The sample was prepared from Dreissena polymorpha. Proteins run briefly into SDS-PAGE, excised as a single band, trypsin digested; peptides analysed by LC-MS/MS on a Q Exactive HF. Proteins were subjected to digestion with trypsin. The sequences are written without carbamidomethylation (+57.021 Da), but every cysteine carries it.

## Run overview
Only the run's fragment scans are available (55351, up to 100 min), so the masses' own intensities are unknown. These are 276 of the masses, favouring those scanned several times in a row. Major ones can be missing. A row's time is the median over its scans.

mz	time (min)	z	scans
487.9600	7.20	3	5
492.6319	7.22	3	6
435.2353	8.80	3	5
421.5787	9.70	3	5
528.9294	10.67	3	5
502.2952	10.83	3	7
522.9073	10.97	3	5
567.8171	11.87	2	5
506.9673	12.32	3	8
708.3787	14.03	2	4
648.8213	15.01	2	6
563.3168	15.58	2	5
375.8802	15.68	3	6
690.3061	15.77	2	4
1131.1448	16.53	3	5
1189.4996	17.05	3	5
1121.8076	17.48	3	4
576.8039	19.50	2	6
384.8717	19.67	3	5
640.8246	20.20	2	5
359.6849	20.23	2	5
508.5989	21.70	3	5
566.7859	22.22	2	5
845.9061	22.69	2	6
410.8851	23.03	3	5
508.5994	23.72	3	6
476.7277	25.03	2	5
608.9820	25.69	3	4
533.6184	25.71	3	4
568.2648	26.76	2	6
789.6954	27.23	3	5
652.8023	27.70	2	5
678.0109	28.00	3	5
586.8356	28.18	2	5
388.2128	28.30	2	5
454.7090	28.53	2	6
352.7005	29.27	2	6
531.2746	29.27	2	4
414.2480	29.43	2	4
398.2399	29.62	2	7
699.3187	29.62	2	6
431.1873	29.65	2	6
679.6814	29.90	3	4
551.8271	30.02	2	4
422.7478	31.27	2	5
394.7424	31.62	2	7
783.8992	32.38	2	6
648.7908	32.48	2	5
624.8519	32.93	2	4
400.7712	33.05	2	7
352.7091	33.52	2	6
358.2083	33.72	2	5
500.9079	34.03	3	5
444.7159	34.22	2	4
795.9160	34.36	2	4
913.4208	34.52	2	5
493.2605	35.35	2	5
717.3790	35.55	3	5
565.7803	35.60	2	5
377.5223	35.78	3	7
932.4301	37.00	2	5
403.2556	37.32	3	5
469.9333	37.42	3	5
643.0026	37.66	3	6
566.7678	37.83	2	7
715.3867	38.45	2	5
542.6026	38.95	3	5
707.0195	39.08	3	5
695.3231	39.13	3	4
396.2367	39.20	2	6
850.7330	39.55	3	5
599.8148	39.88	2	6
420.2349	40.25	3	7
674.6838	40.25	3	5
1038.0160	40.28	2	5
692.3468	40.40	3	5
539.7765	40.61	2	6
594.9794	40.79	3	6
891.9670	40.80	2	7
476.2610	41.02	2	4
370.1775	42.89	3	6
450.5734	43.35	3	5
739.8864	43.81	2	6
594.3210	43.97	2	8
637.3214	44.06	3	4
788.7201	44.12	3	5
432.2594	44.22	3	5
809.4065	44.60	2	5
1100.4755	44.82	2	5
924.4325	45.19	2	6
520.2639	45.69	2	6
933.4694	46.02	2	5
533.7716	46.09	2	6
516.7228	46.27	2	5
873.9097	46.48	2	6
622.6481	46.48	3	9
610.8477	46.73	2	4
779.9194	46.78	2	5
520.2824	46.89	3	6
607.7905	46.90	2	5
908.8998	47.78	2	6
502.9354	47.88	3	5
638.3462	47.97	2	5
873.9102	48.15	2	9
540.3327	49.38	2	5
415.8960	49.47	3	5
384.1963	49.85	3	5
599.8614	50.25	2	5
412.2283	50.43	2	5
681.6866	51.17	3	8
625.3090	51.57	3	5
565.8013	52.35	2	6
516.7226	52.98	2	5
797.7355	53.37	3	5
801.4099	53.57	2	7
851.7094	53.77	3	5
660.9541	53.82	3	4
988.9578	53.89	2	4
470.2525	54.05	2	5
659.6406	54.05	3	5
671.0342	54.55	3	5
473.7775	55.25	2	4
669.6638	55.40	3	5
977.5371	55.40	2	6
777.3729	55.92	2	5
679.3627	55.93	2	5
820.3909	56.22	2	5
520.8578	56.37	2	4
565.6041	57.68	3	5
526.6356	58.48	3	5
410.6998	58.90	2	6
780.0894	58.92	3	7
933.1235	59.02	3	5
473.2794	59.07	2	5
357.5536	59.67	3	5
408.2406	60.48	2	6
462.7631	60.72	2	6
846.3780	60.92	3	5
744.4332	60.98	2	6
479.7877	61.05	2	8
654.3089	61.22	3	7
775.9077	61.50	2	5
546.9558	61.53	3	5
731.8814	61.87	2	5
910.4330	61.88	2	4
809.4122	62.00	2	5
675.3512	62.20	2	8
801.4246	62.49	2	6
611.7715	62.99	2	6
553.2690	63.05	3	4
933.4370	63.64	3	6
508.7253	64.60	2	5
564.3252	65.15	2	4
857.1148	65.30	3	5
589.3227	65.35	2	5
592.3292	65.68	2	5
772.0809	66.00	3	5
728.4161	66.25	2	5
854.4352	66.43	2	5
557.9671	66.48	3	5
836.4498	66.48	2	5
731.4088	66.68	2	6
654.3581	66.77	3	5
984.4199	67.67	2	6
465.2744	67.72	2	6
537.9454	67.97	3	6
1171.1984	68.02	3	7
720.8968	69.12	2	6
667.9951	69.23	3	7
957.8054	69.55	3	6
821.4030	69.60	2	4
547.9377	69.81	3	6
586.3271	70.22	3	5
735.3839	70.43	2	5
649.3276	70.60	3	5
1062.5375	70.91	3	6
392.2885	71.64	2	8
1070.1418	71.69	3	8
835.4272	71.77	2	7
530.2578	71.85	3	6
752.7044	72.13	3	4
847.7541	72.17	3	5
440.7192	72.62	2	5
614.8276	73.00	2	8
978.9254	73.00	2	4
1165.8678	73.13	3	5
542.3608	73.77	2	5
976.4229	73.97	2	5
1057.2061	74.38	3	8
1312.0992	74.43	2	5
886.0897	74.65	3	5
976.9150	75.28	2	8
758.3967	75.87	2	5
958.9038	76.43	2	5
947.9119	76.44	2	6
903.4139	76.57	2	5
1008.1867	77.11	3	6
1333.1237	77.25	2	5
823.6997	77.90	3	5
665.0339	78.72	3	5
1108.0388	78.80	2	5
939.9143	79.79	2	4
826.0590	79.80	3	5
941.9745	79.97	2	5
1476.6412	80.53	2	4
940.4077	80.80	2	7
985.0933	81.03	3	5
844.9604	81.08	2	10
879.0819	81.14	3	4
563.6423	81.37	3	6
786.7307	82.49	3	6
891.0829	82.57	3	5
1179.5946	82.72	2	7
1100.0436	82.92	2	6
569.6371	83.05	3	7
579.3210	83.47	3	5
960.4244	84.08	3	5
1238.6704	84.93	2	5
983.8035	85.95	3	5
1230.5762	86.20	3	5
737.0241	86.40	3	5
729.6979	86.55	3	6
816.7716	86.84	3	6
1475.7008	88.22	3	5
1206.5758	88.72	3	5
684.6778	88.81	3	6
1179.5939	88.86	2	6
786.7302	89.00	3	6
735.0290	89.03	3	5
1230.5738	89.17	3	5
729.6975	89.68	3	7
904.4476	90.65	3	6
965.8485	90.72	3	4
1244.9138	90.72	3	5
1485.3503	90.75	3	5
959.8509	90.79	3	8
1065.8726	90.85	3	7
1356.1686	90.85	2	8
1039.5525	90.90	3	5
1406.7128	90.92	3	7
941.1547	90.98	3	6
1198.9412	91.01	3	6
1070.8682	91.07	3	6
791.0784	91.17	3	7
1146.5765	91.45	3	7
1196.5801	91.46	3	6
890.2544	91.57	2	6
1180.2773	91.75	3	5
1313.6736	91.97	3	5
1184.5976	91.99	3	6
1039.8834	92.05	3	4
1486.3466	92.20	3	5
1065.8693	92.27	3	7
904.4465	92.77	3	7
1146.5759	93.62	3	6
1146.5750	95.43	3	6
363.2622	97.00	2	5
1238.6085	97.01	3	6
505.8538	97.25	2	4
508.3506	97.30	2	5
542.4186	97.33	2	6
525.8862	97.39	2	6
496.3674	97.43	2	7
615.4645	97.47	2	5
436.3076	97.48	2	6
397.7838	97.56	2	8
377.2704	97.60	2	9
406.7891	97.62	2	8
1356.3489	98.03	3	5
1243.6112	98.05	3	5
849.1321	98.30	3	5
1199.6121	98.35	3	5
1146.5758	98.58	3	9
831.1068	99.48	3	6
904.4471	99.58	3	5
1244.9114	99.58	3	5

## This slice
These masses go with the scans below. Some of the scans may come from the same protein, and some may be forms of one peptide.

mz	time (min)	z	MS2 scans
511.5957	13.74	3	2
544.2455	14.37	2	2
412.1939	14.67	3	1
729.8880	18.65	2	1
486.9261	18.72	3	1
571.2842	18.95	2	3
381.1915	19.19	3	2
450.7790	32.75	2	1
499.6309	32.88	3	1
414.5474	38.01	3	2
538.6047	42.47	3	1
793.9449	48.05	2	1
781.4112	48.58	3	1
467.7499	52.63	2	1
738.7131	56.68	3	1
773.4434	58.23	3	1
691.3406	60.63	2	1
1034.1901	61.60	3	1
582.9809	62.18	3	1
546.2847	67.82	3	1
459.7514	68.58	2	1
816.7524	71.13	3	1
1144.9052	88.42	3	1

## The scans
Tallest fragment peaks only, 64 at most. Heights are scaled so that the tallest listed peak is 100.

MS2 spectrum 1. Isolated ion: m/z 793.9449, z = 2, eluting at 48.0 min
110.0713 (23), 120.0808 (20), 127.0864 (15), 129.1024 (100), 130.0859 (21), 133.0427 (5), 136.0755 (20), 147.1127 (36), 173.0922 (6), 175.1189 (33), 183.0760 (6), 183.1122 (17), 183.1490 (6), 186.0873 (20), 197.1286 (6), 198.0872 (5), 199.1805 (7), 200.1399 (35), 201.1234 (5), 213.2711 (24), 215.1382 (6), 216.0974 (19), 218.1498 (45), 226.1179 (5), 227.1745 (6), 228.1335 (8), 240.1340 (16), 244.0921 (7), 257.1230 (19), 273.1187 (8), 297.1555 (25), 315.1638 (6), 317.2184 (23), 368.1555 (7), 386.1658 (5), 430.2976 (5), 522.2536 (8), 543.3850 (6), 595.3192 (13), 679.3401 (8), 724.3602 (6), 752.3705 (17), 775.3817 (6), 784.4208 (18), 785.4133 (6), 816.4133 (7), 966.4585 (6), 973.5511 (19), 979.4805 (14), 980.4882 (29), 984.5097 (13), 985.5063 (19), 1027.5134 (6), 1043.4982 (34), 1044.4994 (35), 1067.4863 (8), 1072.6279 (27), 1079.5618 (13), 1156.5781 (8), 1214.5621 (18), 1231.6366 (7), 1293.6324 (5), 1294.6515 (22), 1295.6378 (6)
Peptide: EAGQKVESVDLLVAK picked at isotope +1 99%
Protein: Electron transfer flavoprotein subunit beta (DPMN_075817, A0A9D3YIV6)
Marked peaks:
ion	m/z
y1-H2O	129.1024
y2	218.1498
y1	147.1127
b10 isotope	1044.4994
y2-H2O	200.1399
b10	1043.4982
y10	1072.6279
y3	317.2184
y1-NH3	130.0859
y9	973.5511
internal-AGQ	257.1230
b6-H2O	595.3192
b10 2+	522.2536
b11	1156.5781
b4-H2O	368.1555
y5	543.3850
a2	173.0922
b2-H2O	183.0760
b7-H2O	724.3602
b4	386.1658
y4	430.2976
y2-NH3	201.1234

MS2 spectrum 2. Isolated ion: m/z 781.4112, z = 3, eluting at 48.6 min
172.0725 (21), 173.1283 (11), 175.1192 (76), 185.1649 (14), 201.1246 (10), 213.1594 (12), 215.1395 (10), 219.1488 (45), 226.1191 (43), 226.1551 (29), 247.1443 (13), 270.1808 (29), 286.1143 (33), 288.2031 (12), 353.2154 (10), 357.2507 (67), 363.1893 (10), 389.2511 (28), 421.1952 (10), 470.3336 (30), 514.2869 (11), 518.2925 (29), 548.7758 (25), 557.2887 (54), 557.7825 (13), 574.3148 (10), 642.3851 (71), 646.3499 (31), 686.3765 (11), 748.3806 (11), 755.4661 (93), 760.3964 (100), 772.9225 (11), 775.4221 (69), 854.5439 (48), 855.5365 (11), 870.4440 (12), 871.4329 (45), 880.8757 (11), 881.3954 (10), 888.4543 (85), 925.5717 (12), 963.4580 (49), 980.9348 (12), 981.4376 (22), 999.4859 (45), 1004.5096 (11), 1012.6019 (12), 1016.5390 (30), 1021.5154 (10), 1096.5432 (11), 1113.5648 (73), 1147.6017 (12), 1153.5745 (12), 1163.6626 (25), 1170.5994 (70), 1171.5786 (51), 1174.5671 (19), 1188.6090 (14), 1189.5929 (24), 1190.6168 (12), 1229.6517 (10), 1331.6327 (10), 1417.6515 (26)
Peptide: KLASEIIVASCGPQQNQETLR 99%
Protein: Electron transfer flavoprotein subunit beta (DPMN_075817, A0A9D3YIV6)
Marked peaks:
ion	m/z
y6	760.3964
b7	755.4661
y7	888.4543
y1	175.1192
y9	1113.5648
b6	642.3851
y9 2+	557.2887
y7-NH3	871.4329
y8-NH3	999.4859
internal-PQ	226.1191
y5	646.3499
y4	518.2925
y3	389.2511
y12	1417.6515
y9-NH3 2+	548.7758
internal-IV-CO	185.1649
internal-IV	213.1594
y7-H2O	870.4440
y2	288.2031
b9	925.5717
b10	1012.6019
y9-NH3	1096.5432
b12	1229.6517
internal-TL	215.1395
Looks chimeric with: NGNLFLKPTLTSEK [z=2] - b2 172.0725, b3 286.1143, y3 363.1893, y7 775.4221, y10 1163.6626

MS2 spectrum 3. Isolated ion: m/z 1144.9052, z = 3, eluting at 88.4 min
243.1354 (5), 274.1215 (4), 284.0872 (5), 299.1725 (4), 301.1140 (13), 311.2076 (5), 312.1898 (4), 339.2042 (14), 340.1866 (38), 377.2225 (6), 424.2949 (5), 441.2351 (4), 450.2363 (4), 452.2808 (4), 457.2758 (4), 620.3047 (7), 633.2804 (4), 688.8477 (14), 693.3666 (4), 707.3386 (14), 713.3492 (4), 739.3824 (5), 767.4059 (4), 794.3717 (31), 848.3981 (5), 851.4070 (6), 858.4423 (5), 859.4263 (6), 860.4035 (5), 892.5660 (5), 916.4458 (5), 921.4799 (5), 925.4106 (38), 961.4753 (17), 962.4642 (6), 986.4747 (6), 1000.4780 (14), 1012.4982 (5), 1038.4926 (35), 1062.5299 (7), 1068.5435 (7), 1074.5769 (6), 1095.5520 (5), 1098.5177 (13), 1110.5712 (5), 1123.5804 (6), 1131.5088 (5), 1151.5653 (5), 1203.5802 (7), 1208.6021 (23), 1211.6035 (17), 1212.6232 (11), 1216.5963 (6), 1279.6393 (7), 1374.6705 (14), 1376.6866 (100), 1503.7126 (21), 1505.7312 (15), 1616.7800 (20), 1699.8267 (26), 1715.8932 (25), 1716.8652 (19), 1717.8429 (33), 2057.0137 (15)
Peptide: NGELELGFTHLYELTPLEPAGLLMSSGADMVK 99%
Protein: Beta-lactamase-related domain-containing protein (DPMN_097360, A0A9D4LB03)
Marked peaks:
ion	m/z
y14	1376.6866
y9	925.4106
internal-PLE	340.1866
y10	1038.4926
b15	1717.8429
y8	794.3717
b15-H2O	1699.8267
y12	1208.6021
b13	1503.7126
b14	1616.7800
precursor 2+	1716.8652
b11	1211.6035
b9	961.4753
y15	1505.7312
b18	2057.0137
y7	707.3386
internal-PAGL	339.2042
y14 2+	688.8477
b12	1374.6705
b10	1098.5177
b3	301.1140
y13	1279.6393
y6	620.3047
b19-H2O 2+	1068.5435
b15 2+	859.4263
y3	377.2225
internal-EL	243.1354
y11	1151.5653
b8	860.4035
y17 2+	858.4423
b3-NH3	284.0872
internal-ELTP	441.2351
b7	713.3492
internal-LTP	312.1898

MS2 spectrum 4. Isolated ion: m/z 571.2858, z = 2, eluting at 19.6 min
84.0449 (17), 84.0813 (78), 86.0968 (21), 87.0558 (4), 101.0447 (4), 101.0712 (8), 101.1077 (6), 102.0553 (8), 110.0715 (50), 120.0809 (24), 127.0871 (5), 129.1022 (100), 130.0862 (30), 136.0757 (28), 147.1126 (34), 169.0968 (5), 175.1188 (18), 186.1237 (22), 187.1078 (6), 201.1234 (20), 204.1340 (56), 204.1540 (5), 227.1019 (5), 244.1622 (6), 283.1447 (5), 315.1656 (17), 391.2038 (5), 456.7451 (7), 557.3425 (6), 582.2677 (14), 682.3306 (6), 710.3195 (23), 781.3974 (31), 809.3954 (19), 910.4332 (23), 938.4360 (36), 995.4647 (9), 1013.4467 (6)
Peptide: FYRDQVEGK 98%
Protein: Beta-lactamase-related domain-containing protein (DPMN_097360, A0A9D4LB03)
Marked peaks:
ion	m/z
y1-H2O	129.1022
imm K-NH3	84.0813
y2	204.1340
b7	938.4360
y1	147.1126
a6	781.3974
y1-NH3	130.0862
imm Y	136.0757
imm F	120.0809
b5	710.3195
y2-H2O	186.1237
b6	809.3954
y3-H2O	315.1656
imm E-H2O	84.0449
b4	582.2677
b8	995.4647
imm E	102.0553
imm Q	101.0712
imm K	101.1077
y2-NH3	187.1078
a5	682.3306
a2	283.1447

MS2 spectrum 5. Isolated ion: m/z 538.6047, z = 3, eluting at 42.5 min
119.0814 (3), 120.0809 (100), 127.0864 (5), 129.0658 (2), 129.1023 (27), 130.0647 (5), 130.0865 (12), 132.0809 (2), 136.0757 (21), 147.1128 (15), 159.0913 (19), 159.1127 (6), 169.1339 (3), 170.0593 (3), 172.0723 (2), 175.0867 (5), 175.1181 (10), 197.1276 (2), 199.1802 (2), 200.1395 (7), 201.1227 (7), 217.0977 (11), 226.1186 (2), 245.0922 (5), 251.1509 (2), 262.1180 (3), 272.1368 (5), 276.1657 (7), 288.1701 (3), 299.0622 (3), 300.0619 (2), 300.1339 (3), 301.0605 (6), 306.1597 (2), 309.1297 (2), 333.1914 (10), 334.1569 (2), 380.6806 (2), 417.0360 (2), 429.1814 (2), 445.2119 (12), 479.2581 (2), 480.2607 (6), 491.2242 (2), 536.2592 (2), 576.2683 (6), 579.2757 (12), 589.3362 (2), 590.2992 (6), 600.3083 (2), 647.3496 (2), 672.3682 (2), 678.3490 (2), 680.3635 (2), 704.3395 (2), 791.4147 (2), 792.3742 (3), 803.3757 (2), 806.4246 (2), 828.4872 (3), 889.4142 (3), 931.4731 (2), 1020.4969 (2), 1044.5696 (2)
Peptide: FNGGGHINHSIFWK 95%
Protein: Superoxide dismutase (DPMN_013072, A0A9D4N6P8)
Marked peaks:
ion	m/z
imm F	120.0809
y1-H2O	129.1023
imm W	159.0913
y1	147.1128
y1-NH3	130.0865
y2	333.1914
internal-SI	201.1227
y3	480.2607
b2-NH3	245.0922
b2	262.1180
internal-FW-CO	306.1597
internal-NG	172.0723
y7	931.4731
internal-FW	334.1569
internal-GGGH	309.1297
internal-HI	251.1509
y8	1044.5696

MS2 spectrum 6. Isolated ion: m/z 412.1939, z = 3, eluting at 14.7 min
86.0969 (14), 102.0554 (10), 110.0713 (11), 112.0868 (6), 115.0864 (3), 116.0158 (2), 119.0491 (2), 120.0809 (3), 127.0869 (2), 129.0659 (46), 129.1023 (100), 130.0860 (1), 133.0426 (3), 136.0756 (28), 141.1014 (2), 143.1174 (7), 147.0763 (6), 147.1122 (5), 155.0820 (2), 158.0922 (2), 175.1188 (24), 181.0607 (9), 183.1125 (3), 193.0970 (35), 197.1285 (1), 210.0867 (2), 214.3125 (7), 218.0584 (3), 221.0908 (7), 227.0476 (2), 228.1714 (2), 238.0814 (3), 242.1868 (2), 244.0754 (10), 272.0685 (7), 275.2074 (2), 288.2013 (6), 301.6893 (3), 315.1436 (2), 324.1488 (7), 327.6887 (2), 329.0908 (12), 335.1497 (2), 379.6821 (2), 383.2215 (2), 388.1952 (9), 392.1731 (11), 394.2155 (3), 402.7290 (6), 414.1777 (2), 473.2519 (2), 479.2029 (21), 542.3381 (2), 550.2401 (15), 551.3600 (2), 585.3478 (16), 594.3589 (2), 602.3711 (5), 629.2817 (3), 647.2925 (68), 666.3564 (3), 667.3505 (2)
Peptide: ECGLKPASGCR 99%
Protein: Glycerol-3-phosphate dehydrogenase (DPMN_189351, A0A9D4DUQ8)
Marked peaks:
ion	m/z
y6	647.2925
y1	175.1188
y4	479.2029
y5	550.2401
imm L/I	86.0969
b3-H2O	329.0908
y3	392.1731
a1	102.0554
y7 2+	388.1952
y6 2+	324.1488
b2-H2O	272.0685
imm R-NH3	112.0868
y6-H2O	629.2817
imm C(cam)	133.0426
y2	335.1497
y9 2+	473.2519
y1-NH3	158.0922
y7-NH3 2+	379.6821
y6-H2O 2+	315.1436

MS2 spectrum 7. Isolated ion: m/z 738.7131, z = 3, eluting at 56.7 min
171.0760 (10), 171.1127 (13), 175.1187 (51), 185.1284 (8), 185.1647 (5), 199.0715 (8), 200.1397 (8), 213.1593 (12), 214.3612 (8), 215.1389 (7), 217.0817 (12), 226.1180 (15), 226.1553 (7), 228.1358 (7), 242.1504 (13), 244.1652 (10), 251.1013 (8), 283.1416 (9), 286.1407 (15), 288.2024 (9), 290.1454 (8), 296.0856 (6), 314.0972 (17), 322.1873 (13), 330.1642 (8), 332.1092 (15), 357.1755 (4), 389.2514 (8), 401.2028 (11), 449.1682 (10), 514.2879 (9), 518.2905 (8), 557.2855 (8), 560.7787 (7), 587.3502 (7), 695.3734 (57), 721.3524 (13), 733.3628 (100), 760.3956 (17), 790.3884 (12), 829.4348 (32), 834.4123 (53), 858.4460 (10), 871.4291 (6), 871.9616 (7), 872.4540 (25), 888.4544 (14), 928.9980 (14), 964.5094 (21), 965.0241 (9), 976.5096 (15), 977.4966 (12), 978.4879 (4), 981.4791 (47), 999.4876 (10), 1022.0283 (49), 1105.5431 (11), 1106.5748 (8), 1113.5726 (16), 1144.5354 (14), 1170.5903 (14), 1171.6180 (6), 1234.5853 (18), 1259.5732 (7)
Compared with scan 2, the neutral mass is about 128.09 Da lighter. Shared peaks include scan 2's y1, y2, y3, y4, y6, y7, y9 and y9 2+. Moved by the same mass: scan 2's b6 to 514.2879 (b5 here).
Peptide: LASEIIVASCGPQQNQETLR 99%
Protein: Electron transfer flavoprotein subunit beta (DPMN_075817, A0A9D3YIV6)
Marked peaks:
ion	m/z
y1	175.1187
y6	760.3956
y9	1113.5726
y10	1170.5903
y7	888.4544
b4	401.2028
y8-NH3	999.4876
a3	244.1652
y2	288.2024
b5	514.2879
internal-GPQ	283.1416
b2	185.1284
y3	389.2514
y9 2+	557.2855
internal-SEI	330.1642
y4	518.2905
y7-NH3	871.4291

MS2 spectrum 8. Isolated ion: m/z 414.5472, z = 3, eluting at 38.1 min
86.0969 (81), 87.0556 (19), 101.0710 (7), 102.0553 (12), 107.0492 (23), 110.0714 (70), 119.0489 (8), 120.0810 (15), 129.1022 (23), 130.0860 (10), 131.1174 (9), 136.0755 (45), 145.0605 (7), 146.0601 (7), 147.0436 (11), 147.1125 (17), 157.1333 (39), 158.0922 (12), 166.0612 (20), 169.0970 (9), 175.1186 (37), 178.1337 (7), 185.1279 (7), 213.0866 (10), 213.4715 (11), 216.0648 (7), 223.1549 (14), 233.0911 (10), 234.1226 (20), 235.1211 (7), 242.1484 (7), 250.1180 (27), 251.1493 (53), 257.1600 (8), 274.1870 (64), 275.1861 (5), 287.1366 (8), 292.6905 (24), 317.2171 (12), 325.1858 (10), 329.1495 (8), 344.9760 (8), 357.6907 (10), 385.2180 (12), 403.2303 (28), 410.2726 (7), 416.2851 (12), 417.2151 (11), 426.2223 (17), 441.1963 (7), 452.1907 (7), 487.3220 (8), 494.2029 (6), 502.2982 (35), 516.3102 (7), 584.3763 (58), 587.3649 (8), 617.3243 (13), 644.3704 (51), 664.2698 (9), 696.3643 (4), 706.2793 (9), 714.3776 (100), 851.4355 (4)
Peptide: NYLHPDVEVR 99%
Protein: Glycerol-3-phosphate dehydrogenase (DPMN_189351, A0A9D4DUQ8)
Marked peaks:
ion	m/z
y6	714.3776
imm L/I	86.0969
imm H	110.0714
y2	274.1870
internal-LH	251.1493
imm Y	136.0755
y1	175.1186
y4	502.2982
y3	403.2303
a2	250.1180
a1	87.0556
y7 2+	426.2223
internal-LH-CO	223.1549
y5	617.3243
imm E	102.0553
y3-H2O	385.2180
y1-NH3	158.0922
y7-H2O 2+	417.2151
y6 2+	357.6907
internal-PD	213.0866
y2-NH3	257.1600
internal-PDVE	441.1963
y6-H2O	696.3643
y7	851.4355

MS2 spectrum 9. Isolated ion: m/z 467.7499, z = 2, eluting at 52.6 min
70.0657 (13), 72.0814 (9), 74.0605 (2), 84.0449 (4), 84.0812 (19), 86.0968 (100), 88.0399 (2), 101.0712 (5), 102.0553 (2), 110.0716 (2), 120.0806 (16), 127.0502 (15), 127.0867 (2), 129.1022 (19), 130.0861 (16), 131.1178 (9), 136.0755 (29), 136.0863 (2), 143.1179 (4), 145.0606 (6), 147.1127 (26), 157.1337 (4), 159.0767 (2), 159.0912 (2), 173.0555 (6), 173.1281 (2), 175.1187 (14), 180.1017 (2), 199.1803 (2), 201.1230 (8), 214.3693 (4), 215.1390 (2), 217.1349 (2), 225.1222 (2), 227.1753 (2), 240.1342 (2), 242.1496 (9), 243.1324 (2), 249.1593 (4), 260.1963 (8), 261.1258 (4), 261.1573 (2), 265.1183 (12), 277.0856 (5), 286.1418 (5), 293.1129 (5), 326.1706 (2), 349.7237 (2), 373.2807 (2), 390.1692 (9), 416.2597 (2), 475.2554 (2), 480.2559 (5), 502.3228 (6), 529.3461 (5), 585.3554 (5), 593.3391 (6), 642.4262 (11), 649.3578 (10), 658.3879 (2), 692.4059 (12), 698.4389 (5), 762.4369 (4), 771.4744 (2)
Peptide: GDLM[+15.9949]ELIK 99%
Protein: Superoxide dismutase (DPMN_013072, A0A9D4N6P8)
Marked peaks:
ion	m/z
imm L/I	86.0968
y1	147.1127
imm K-NH3	84.0812
y1-H2O	129.1022
y1-NH3	130.0861
y5	649.3578
internal-LM[+15.9949]E	390.1692
y2	260.1963
y4	502.3228
a2	145.0606
b2	173.0555
y5-CH4SO	585.3554
b3	286.1418
y6-CH4SO	698.4389
imm E-H2O	84.0449
y6	762.4369
imm E	102.0553
imm D	88.0399
y3	373.2807

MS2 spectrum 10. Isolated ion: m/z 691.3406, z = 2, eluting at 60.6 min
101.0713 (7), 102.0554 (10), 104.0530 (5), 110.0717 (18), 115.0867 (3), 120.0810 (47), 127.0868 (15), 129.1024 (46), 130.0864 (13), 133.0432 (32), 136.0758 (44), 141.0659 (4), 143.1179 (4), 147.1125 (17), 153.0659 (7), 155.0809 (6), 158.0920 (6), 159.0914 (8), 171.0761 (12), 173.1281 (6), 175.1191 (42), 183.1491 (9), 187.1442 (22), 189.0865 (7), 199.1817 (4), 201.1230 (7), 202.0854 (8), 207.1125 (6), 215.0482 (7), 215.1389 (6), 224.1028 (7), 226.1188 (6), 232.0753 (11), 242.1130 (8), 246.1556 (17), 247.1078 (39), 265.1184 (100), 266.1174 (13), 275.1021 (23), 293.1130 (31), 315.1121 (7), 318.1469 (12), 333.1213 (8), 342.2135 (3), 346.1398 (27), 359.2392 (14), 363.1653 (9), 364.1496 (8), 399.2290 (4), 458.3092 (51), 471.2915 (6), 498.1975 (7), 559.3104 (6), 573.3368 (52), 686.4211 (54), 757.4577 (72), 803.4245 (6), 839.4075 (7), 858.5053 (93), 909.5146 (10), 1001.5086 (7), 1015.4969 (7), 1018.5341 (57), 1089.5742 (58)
Peptide: EYACTAIDVIAR 99%
Protein: Glycerol-3-phosphate dehydrogenase (DPMN_189351, A0A9D4DUQ8)
Marked peaks:
ion	m/z
a2	265.1184
y8	858.5053
y7	757.4577
y10	1089.5742
y9	1018.5341
y6	686.4211
y5	573.3368
y4	458.3092
imm Y	136.0758
y1	175.1191
imm C(cam)	133.0432
b2	293.1130
b3-H2O	346.1398
b2-H2O	275.1021
y2	246.1556
y3	359.2392
internal-AC	232.0753
a1	102.0554
internal-ACT	333.1213
b3	364.1496
y9-NH3	1001.5086
internal-ACT-H2O	315.1121
y1-NH3	158.0920
y3-NH3	342.2135

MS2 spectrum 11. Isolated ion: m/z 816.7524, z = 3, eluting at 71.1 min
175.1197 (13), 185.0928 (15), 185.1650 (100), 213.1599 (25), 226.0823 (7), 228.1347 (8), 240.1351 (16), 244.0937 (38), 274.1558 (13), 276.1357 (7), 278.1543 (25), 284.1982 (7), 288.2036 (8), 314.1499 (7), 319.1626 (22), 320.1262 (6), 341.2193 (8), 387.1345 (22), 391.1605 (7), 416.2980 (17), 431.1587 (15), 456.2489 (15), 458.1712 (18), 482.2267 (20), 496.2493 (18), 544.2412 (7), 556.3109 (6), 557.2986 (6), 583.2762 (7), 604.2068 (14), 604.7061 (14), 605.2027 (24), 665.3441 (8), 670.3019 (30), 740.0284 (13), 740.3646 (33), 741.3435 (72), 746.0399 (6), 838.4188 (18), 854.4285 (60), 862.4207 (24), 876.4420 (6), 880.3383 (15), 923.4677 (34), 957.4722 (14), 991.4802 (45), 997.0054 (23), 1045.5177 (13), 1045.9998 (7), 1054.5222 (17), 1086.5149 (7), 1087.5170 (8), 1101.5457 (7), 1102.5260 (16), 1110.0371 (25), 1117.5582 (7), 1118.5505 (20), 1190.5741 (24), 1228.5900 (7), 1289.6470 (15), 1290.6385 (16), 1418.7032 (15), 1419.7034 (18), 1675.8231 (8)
Peptide: LVQDFGLEKEVAQHLASTYGDK 99%
Protein: Glycerol-3-phosphate dehydrogenase (DPMN_189351, A0A9D4DUQ8)
Marked peaks:
ion	m/z
a2	185.1650
y7	741.3435
y8	854.4285
y9	991.4802
internal-QD	244.0937
y17 2+	923.4677
y6	670.3019
b2	213.1599
y20-NH3 2+	1110.0371
y11	1190.5741
y18 2+	997.0054
y3	319.1626
y4	482.2267
y20 2+	1118.5505
y15 2+	838.4188
y13 isotope	1419.7034
y9 2+	496.2493
y19 2+	1054.5222
y10-NH3	1102.5260
y13	1418.7032
b4	456.2489
y12	1289.6470
y19-H2O 2+	1045.5177
internal-VQ	228.1347
y15	1675.8231
b12 2+	665.3441
b3	341.2193
y19-NH3 2+	1045.9998
internal-QDF	391.1605
y5	583.2762
y10-H2O	1101.5457
internal-DFG	320.1262
y20 3+	746.0399

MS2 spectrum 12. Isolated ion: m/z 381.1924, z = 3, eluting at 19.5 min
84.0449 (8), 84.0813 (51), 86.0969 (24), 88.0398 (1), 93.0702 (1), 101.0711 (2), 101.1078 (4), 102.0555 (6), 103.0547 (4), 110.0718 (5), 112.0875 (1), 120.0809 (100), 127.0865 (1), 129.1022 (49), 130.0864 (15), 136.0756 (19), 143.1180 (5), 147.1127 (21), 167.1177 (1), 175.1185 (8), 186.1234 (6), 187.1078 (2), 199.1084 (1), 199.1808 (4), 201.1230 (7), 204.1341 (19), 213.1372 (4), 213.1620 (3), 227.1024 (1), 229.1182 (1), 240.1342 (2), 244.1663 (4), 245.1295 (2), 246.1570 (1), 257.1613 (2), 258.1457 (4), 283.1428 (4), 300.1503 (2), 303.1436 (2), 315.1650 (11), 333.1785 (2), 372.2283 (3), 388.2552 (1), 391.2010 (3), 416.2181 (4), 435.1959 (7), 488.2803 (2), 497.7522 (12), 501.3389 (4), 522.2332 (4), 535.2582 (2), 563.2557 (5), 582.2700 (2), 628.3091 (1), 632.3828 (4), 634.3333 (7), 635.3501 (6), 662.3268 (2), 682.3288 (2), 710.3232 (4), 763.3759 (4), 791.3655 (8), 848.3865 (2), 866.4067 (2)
The same neutral mass as scan 4, at another charge and at about the same time. Shared peaks include that scan's b4, b5, y1 and y2.
Peptide: FYRDQVEGK 99%
Protein: Beta-lactamase-related domain-containing protein (DPMN_097360, A0A9D4LB03)
Marked peaks:
ion	m/z
imm F	120.0809
imm K-NH3	84.0813
y1-H2O	129.1022
y1	147.1127
y2	204.1341
imm Y	136.0756
y1-NH3	130.0864
y8 2+	497.7522
y3-H2O	315.1650
imm E-H2O	84.0449
internal-YRD	435.1959
internal-VE-CO	201.1230
y2-H2O	186.1234
imm E	102.0555
internal-YRDQ	563.2557
a2	283.1428
y7 2+	416.2181
imm K	101.1078
b5	710.3232
b4	582.2700
y2-NH3	187.1078
imm Q	101.0711
a5	682.3288
y3	333.1785
imm R-NH3	112.0875
imm D	88.0398
internal-VE	229.1182

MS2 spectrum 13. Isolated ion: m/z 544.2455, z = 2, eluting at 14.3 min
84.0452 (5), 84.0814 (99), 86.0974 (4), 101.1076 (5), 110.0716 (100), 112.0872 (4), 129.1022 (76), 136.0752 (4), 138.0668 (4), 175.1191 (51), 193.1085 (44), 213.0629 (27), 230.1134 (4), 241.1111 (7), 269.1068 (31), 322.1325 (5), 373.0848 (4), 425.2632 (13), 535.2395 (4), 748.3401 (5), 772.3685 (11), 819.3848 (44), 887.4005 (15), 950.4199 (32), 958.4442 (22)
Peptide: HMAEETVDR 99%
Protein: Glycerol-3-phosphate dehydrogenase (DPMN_189351, A0A9D4DUQ8)
Marked peaks:
ion	m/z
imm H	110.0716
y1	175.1191
y7	819.3848
y8	950.4199
b2	269.1068
a2	241.1111
y6	748.3401
b3-H2O	322.1325
imm E-H2O	84.0452
imm R-NH3	112.0872
precursor-H2O 2+	535.2395

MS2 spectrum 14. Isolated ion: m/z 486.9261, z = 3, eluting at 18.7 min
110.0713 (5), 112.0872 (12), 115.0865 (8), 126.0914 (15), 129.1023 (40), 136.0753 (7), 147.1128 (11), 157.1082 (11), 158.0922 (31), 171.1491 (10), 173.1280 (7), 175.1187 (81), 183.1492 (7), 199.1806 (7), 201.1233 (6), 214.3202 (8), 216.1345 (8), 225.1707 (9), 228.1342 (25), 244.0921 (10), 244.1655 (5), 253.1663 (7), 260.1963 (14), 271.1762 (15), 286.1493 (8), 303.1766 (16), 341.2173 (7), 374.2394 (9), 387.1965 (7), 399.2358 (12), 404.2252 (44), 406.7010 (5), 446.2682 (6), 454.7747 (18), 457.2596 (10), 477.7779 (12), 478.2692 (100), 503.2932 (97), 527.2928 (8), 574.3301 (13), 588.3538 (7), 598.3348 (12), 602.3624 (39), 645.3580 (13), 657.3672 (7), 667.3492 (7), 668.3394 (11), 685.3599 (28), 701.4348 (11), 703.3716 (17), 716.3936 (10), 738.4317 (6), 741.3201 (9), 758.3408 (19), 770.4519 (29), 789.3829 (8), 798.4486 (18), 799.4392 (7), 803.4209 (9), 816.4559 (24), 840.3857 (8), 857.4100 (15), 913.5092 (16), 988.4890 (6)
Peptide: SKDQQGNVVVTGAR 98%
Protein: Glycerol-3-phosphate dehydrogenase (DPMN_189351, A0A9D4DUQ8)
Marked peaks:
ion	m/z
y5	503.2932
y1	175.1187
y4	404.2252
y6	602.3624
y1-NH3	158.0922
b7	758.3408
y8-NH3	798.4486
y3	303.1766
b8	857.4100
y8-H2O 2+	399.2358
imm R-NH3	112.0872
y1-H2O	157.1082
y7	701.4348
b7-NH3	741.3201
b2	216.1345
y3-NH3	286.1493
b8-NH3	840.3857
y4-NH3	387.1965

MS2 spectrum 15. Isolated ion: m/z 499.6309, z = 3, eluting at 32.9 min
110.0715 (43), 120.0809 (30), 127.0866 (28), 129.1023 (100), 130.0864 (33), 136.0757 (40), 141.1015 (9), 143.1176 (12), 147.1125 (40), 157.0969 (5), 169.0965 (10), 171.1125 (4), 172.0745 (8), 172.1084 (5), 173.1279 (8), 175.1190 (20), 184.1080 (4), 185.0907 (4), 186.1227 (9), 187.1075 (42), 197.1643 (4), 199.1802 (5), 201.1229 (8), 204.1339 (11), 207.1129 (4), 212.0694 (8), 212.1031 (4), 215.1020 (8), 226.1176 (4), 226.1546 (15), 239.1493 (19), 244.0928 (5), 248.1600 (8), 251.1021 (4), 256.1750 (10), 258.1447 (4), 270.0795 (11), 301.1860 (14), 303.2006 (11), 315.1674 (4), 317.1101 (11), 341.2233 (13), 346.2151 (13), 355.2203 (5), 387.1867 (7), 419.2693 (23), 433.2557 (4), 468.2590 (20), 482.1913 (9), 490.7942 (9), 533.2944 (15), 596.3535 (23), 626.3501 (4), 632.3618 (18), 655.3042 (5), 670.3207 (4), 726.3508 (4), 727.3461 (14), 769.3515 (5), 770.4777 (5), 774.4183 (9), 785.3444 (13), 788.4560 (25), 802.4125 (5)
Peptide: VRPDKLGVVTEGVK 99%
Protein: Electron transfer flavoprotein subunit beta (DPMN_075817, A0A9D3YIV6)
Marked peaks:
ion	m/z
y1-H2O	129.1023
y1	147.1125
y1-NH3	130.0864
b2-NH3 2+	120.0809
y8	788.4560
b5	596.3535
b4	468.2590
b2-NH3	239.1493
y6	632.3618
y5	533.2944
b6-H2O 2+	346.2151
y3	303.2006
b2	256.1750
internal-VTEG	387.1867
b6 2+	355.2203
b12 2+	626.3501
y5-H2O 2+	258.1447
b4-NH3 2+	226.1176

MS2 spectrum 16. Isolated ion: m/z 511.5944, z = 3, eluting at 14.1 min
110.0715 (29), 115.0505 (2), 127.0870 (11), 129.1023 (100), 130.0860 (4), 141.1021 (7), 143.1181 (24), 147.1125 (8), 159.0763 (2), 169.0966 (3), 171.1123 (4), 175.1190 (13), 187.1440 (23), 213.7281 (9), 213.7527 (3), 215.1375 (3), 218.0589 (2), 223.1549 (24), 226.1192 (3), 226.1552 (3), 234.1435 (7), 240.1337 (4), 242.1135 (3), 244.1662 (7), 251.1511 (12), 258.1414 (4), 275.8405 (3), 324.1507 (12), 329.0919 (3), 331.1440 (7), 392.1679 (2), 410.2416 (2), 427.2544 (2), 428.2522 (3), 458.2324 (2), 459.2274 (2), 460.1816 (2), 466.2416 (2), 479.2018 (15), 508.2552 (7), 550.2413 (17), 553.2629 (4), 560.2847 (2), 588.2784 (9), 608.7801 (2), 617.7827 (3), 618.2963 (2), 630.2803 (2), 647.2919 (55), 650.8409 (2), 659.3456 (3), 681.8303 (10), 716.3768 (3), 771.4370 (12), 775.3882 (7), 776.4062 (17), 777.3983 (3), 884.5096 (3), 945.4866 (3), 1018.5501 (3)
Compared with scan 6, the neutral mass is about 298.20 Da heavier. Shared peaks include scan 6's y1, y3, y4, y5, y6 and y6 2+.
Peptide: AVKECGLKPASGCR 99%
Protein: Glycerol-3-phosphate dehydrogenase (DPMN_189351, A0A9D4DUQ8)
Marked peaks:
ion	m/z
y6	647.2919
a2	143.1181
y5	550.2413
y4	479.2018
y1	175.1190
y6 2+	324.1507
y12 2+	681.8303
b5	588.2784
y7	775.3882
b3-H2O 2+	141.1021
internal-CGL	331.1440
b2	171.1123
y10 2+	553.2629
b4	428.2522
y11 2+	617.7827
y9	945.4866
y3	392.1679
y11-H2O 2+	608.7801
internal-ECGL	460.1816
a5	560.2847
b4-H2O	410.2416

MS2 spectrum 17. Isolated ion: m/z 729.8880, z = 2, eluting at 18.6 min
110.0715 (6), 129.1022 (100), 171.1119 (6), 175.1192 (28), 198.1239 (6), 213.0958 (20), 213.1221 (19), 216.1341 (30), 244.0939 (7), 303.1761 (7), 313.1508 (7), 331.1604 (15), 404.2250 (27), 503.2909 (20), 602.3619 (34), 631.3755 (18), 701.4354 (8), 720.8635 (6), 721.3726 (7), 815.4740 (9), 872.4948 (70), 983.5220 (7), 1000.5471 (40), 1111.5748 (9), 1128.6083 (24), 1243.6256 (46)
The same neutral mass as scan 14, in a different charge state and at about the same time. Recurring here: that scan's b2, y1, y3, y4, y5, y6 and y7.
Peptide: SKDQQGNVVVTGAR 99%
Protein: Glycerol-3-phosphate dehydrogenase (DPMN_189351, A0A9D4DUQ8)
Marked peaks:
ion	m/z
y9	872.4948
y12	1243.6256
y10	1000.5471
y6	602.3619
b2	216.1341
y1	175.1192
y4	404.2250
y11	1128.6083
y5	503.2909
b3	331.1604
y11-NH3	1111.5748
y8	815.4740
y7	701.4354
y10-NH3	983.5220
y3	303.1761
precursor-NH3 2+	721.3726
b3-H2O	313.1508
internal-DQ	244.0939
b2-H2O	198.1239

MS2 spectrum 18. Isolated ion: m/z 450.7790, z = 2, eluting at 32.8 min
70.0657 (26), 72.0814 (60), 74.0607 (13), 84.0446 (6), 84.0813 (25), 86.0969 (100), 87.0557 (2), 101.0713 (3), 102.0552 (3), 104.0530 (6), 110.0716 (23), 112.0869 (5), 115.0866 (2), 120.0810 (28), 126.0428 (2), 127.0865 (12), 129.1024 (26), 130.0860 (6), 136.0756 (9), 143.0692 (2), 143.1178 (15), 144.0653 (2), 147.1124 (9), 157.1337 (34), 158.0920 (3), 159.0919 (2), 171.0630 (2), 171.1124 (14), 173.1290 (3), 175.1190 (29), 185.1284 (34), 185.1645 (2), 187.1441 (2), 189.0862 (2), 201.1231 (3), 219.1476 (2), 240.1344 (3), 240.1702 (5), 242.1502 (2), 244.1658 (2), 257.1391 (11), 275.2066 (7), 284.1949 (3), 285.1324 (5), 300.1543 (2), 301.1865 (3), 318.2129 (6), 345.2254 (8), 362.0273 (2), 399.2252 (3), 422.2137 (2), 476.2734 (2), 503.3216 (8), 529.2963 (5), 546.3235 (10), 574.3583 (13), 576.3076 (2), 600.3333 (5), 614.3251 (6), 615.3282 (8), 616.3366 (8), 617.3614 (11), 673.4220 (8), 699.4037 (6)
Peptide: LAVAVEK[+43.0058]K 90%
Protein: Superoxide dismutase (DPMN_013072, A0A9D4N6P8)
Marked peaks:
ion	m/z
imm L/I	86.0969
imm V	72.0814
b2	185.1284
a2	157.1337
y1-H2O	129.1024
imm K-NH3	84.0813
internal-AV-CO	143.1178
internal-AV	171.1124
y5	617.3614
y4	546.3235
y1	147.1124
y2	318.2129
imm E-H2O	84.0446
y1-NH3	130.0860
y6-NH3	699.4037
y4-NH3	529.2963
y5-NH3	600.3333
imm E	102.0552
b3	284.1949
y2-NH3	301.1865
internal-VAVE	399.2252
internal-AVA	242.1502
internal-AVE	300.1543

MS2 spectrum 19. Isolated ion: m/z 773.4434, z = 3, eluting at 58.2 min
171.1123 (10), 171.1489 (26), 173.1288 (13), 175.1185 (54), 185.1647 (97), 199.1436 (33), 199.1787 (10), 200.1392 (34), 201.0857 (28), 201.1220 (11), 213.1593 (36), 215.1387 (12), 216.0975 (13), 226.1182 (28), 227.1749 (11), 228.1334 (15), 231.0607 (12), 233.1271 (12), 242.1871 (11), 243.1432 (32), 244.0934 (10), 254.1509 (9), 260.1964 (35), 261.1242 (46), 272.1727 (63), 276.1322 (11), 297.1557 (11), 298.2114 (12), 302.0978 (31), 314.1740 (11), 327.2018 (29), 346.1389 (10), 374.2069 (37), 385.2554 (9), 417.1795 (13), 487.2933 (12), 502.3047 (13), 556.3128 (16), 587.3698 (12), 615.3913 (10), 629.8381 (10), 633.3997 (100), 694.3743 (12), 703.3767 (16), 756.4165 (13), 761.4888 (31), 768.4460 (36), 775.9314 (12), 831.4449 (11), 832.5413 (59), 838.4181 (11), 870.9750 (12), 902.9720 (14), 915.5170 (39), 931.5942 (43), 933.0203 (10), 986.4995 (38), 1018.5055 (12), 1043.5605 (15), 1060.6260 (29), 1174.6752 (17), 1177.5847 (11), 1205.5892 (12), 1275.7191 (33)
Peptide: VLNKAELFQTNEVAKPYILK 99%
Protein: Beta-lactamase-related domain-containing protein (DPMN_097360, A0A9D4LB03)
Marked peaks:
ion	m/z
y5	633.3997
a2	185.1647
y7	832.5413
y8	931.5942
b8	915.5170
internal-PYI	374.2069
b2	213.1593
y2	260.1964
y11	1275.7191
y6	761.4888
b3	327.2018
y9	1060.6260
y10	1174.6752
internal-KPYI	502.3047
b12 2+	694.3743
y13 2+	775.9314
internal-PYIL	487.2933
y2-H2O	242.1871
b11 2+	629.8381

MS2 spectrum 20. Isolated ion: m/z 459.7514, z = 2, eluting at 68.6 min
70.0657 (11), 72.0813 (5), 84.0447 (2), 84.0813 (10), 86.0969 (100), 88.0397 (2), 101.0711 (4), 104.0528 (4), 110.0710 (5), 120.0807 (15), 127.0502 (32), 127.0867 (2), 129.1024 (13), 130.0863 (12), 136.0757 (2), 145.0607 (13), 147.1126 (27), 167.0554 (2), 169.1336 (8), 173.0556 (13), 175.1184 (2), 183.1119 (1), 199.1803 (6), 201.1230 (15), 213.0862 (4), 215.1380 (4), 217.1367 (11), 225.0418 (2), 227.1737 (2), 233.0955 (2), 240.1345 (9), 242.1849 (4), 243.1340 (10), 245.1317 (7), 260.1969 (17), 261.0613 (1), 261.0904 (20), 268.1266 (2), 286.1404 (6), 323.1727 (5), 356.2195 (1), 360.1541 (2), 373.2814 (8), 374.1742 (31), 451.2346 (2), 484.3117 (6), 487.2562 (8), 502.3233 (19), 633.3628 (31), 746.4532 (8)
Against scan 9, this peptide measures about 16.00 Da lighter. Recurring here: scan 9's b2, b3, y1, y2, y3 and y4. Shifted by that mass: scan 9's y5 to 633.3628, y6 to 746.4532.
Peptide: GDLMELIK 99%
Protein: Superoxide dismutase (DPMN_013072, A0A9D4N6P8)
Marked peaks:
ion	m/z
imm L/I	86.0969
internal-LME	374.1742
y5	633.3628
y1	147.1126
internal-ME	261.0904
y4	502.3233
y2	260.1969
y1-H2O	129.1024
b2	173.0556
a2	145.0607
y1-NH3	130.0863
internal-LM-CO	217.1367
imm K-NH3	84.0813
internal-EL	243.1340
internal-LMEL	487.2562
y3	373.2814
y6	746.4532
internal-LM	245.1317
y4-H2O	484.3117
b3	286.1404
internal-LI-CO	199.1803
imm M	104.0528
internal-EL-CO	215.1380
y2-H2O	242.1849
imm D	88.0397
internal-LI	227.1737
b3-H2O	268.1266
imm E-H2O	84.0447
precursor-NH3 2+	451.2346
internal-ME-CO	233.0955
internal-ELI	356.2195

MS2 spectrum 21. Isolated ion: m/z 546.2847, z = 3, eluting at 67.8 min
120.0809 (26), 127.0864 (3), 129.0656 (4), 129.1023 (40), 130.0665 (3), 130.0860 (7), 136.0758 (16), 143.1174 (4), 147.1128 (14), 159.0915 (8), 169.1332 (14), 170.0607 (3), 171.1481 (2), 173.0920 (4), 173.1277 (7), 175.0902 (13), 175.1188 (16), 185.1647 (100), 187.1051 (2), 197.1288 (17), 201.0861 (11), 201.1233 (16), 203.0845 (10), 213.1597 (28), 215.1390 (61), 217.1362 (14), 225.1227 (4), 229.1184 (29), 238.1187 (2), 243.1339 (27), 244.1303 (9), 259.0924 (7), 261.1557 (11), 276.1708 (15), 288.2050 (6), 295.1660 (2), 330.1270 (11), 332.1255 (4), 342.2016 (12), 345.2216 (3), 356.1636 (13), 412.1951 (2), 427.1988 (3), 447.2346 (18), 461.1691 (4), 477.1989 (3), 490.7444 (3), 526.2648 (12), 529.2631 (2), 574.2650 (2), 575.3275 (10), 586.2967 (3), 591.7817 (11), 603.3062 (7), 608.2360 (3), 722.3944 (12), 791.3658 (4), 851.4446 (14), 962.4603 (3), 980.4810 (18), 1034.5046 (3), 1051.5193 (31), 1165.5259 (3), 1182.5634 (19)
Peptide: IVEIMAEEFKWNK 99%
Protein: Glycerol-3-phosphate dehydrogenase (DPMN_189351, A0A9D4DUQ8)
Marked peaks:
ion	m/z
a2	185.1647
internal-EI-CO	215.1390
y1-H2O	129.1023
y8	1051.5193
internal-VE	229.1184
b2	213.1597
internal-EI	243.1339
imm F	120.0809
y9	1182.5634
y3	447.2346
y7	980.4810
internal-VE-CO	201.1233
internal-FK	276.1708
y6	851.4446
y1	147.1128
internal-MA-CO	175.0902
b3	342.2016
y5	722.3944
y8 2+	526.2648
internal-AEE	330.1270
y9 2+	591.7817
y2	261.1557
internal-AE	201.0861
internal-MA	203.0845
y4	575.3275
y2-NH3	244.1303
imm W	159.0915
internal-EE	259.0924
y1-NH3	130.0860
internal-EI-H2O	225.1227
internal-AE-CO	173.0920
internal-MAE	332.1255
internal-MAEE	461.1691
y7 2+	490.7444
internal-AEEF	477.1989
y9-NH3	1165.5259

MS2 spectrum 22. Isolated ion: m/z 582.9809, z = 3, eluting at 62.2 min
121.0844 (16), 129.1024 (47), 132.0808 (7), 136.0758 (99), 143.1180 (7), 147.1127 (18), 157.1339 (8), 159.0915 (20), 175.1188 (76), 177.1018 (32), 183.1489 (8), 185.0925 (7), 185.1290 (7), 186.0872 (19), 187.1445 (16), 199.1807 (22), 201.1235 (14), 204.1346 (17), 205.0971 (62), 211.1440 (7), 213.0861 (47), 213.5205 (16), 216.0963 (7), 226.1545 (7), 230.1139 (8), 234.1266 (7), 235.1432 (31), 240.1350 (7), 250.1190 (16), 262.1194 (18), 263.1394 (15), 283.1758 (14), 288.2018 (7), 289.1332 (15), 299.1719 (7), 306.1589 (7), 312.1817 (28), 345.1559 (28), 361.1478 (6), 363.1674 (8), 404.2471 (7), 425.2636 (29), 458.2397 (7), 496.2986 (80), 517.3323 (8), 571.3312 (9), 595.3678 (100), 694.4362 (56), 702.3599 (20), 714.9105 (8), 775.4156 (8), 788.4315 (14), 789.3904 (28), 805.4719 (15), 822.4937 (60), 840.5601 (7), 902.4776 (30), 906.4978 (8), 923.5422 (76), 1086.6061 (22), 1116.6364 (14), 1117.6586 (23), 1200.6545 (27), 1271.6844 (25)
Peptide: FGGTIANYTQVVALHR 99%
Protein: Glycerol-3-phosphate dehydrogenase (DPMN_189351, A0A9D4DUQ8)
Marked peaks:
ion	m/z
y5	595.3678
imm Y	136.0758
y4	496.2986
y1	175.1188
y8	923.5422
b2	205.0971
y7	822.4937
y6	694.4362
a2	177.1018
y3	425.2636
b4-H2O	345.1559
y2	312.1817
y10	1200.6545
y11	1271.6844
y9	1086.6061
internal-AN	186.0872
b3	262.1194
y7-NH3	805.4719
internal-TQ	230.1139
internal-IA-CO	157.1339
b4	363.1674
internal-IAN	299.1719
internal-IA	185.1290
a3	234.1266
b5-H2O	458.2397
internal-GGT	216.0963

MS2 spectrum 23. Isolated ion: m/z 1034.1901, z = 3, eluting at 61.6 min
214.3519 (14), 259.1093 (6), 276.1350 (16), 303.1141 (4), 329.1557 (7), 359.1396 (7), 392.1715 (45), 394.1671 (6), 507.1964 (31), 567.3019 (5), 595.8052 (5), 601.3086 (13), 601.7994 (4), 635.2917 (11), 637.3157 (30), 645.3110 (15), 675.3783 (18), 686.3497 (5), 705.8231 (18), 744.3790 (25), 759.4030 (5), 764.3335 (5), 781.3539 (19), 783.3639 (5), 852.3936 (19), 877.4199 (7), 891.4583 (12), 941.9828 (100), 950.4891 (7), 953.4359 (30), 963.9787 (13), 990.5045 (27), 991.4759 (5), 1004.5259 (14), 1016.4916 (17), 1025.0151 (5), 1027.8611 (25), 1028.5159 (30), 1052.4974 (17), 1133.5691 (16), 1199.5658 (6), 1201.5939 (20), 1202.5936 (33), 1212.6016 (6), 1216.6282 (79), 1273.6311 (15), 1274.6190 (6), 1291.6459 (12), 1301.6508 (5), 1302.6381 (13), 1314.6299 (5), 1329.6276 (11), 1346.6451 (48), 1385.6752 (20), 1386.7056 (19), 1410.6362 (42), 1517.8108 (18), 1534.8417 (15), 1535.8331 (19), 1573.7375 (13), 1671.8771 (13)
Peptide: RGDVLSAWCGIRPLVSDPNKSDTQSIAR picked at isotope +2 60%
Protein: Glycerol-3-phosphate dehydrogenase (DPMN_189351, A0A9D4DUQ8), if the peptide is right
Marked peaks:
ion	m/z
b17 2+	941.9828
y11	1216.6282
b18 2+	990.5045
precursor-NH3 3+	1027.8611
y6	675.3783
b3	329.1557
b22 2+	1212.6016
y12-NH3	1314.6299
b12 2+	686.3497

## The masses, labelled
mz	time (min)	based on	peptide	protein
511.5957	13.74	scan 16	AVKECGLKPASGCR	Glycerol-3-phosphate dehydrogenase (A0A9D4DUQ8)
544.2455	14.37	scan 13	HMAEETVDR	Glycerol-3-phosphate dehydrogenase (A0A9D4DUQ8)
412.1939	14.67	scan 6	ECGLKPASGCR	Glycerol-3-phosphate dehydrogenase (A0A9D4DUQ8)
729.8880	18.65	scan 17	SKDQQGNVVVTGAR	Glycerol-3-phosphate dehydrogenase (A0A9D4DUQ8)
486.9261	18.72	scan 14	SKDQQGNVVVTGAR	Glycerol-3-phosphate dehydrogenase (A0A9D4DUQ8)
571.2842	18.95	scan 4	FYRDQVEGK	Beta-lactamase-related domain-containing protein (A0A9D4LB03)
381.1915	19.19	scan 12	FYRDQVEGK	Beta-lactamase-related domain-containing protein (A0A9D4LB03)
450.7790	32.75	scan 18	LAVAVEK[+43.0058]K	Superoxide dismutase (A0A9D4N6P8)
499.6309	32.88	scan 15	VRPDKLGVVTEGVK	Electron transfer flavoprotein subunit beta (A0A9D3YIV6)
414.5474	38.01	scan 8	NYLHPDVEVR	Glycerol-3-phosphate dehydrogenase (A0A9D4DUQ8)
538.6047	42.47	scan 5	FNGGGHINHSIFWK	Superoxide dismutase (A0A9D4N6P8)
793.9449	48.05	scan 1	EAGQKVESVDLLVAK picked at isotope +1	Electron transfer flavoprotein subunit beta (A0A9D3YIV6)
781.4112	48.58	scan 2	KLASEIIVASCGPQQNQETLR	Electron transfer flavoprotein subunit beta (A0A9D3YIV6)
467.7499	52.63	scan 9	GDLM[+15.9949]ELIK	Superoxide dismutase (A0A9D4N6P8)
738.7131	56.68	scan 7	LASEIIVASCGPQQNQETLR	Electron transfer flavoprotein subunit beta (A0A9D3YIV6)
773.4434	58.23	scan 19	VLNKAELFQTNEVAKPYILK	Beta-lactamase-related domain-containing protein (A0A9D4LB03)
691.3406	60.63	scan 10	EYACTAIDVIAR	Glycerol-3-phosphate dehydrogenase (A0A9D4DUQ8)
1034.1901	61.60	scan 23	RGDVLSAWCGIRPLVSDPNKSDTQSIAR picked at isotope +2 (uncertain)	Glycerol-3-phosphate dehydrogenase (A0A9D4DUQ8), if the peptide is right
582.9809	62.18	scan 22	FGGTIANYTQVVALHR	Glycerol-3-phosphate dehydrogenase (A0A9D4DUQ8)
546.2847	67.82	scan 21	IVEIMAEEFKWNK	Glycerol-3-phosphate dehydrogenase (A0A9D4DUQ8)
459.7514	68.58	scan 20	GDLMELIK	Superoxide dismutase (A0A9D4N6P8)
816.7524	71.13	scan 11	LVQDFGLEKEVAQHLASTYGDK	Glycerol-3-phosphate dehydrogenase (A0A9D4DUQ8)
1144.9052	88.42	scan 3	NGELELGFTHLYELTPLEPAGLLMSSGADMVK	Beta-lactamase-related domain-containing protein (A0A9D4LB03)

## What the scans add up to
- Scans 1, 2, 7 and 15: 4 peptides of Electron transfer flavoprotein subunit beta (DPMN_075817, A0A9D3YIV6). These scans cover residues 22-35, 56-76 and 234-248 of its 257 residues.
- Scans 3, 4, 12 and 19: 3 peptides of Beta-lactamase-related domain-containing protein (DPMN_097360, A0A9D4LB03). These scans cover residues 220-271 and 507-515 of its 583 residues.
- Scans 5, 9, 18 and 20: 3 peptides of Superoxide dismutase (DPMN_013072, A0A9D4N6P8). These scans cover residues 69-76, 90-103 and 115-122 of its 224 residues.
- Scans 6, 8, 10, 11, 13, 14, 16, 17, 21 and 22: 9 peptides of Glycerol-3-phosphate dehydrogenase (DPMN_189351, A0A9D4DUQ8). These scans cover residues 240-269, 381-390, 442-464, 484-505, 544-555 and 574-586 of its 667 residues. Scan 23 may belong here too.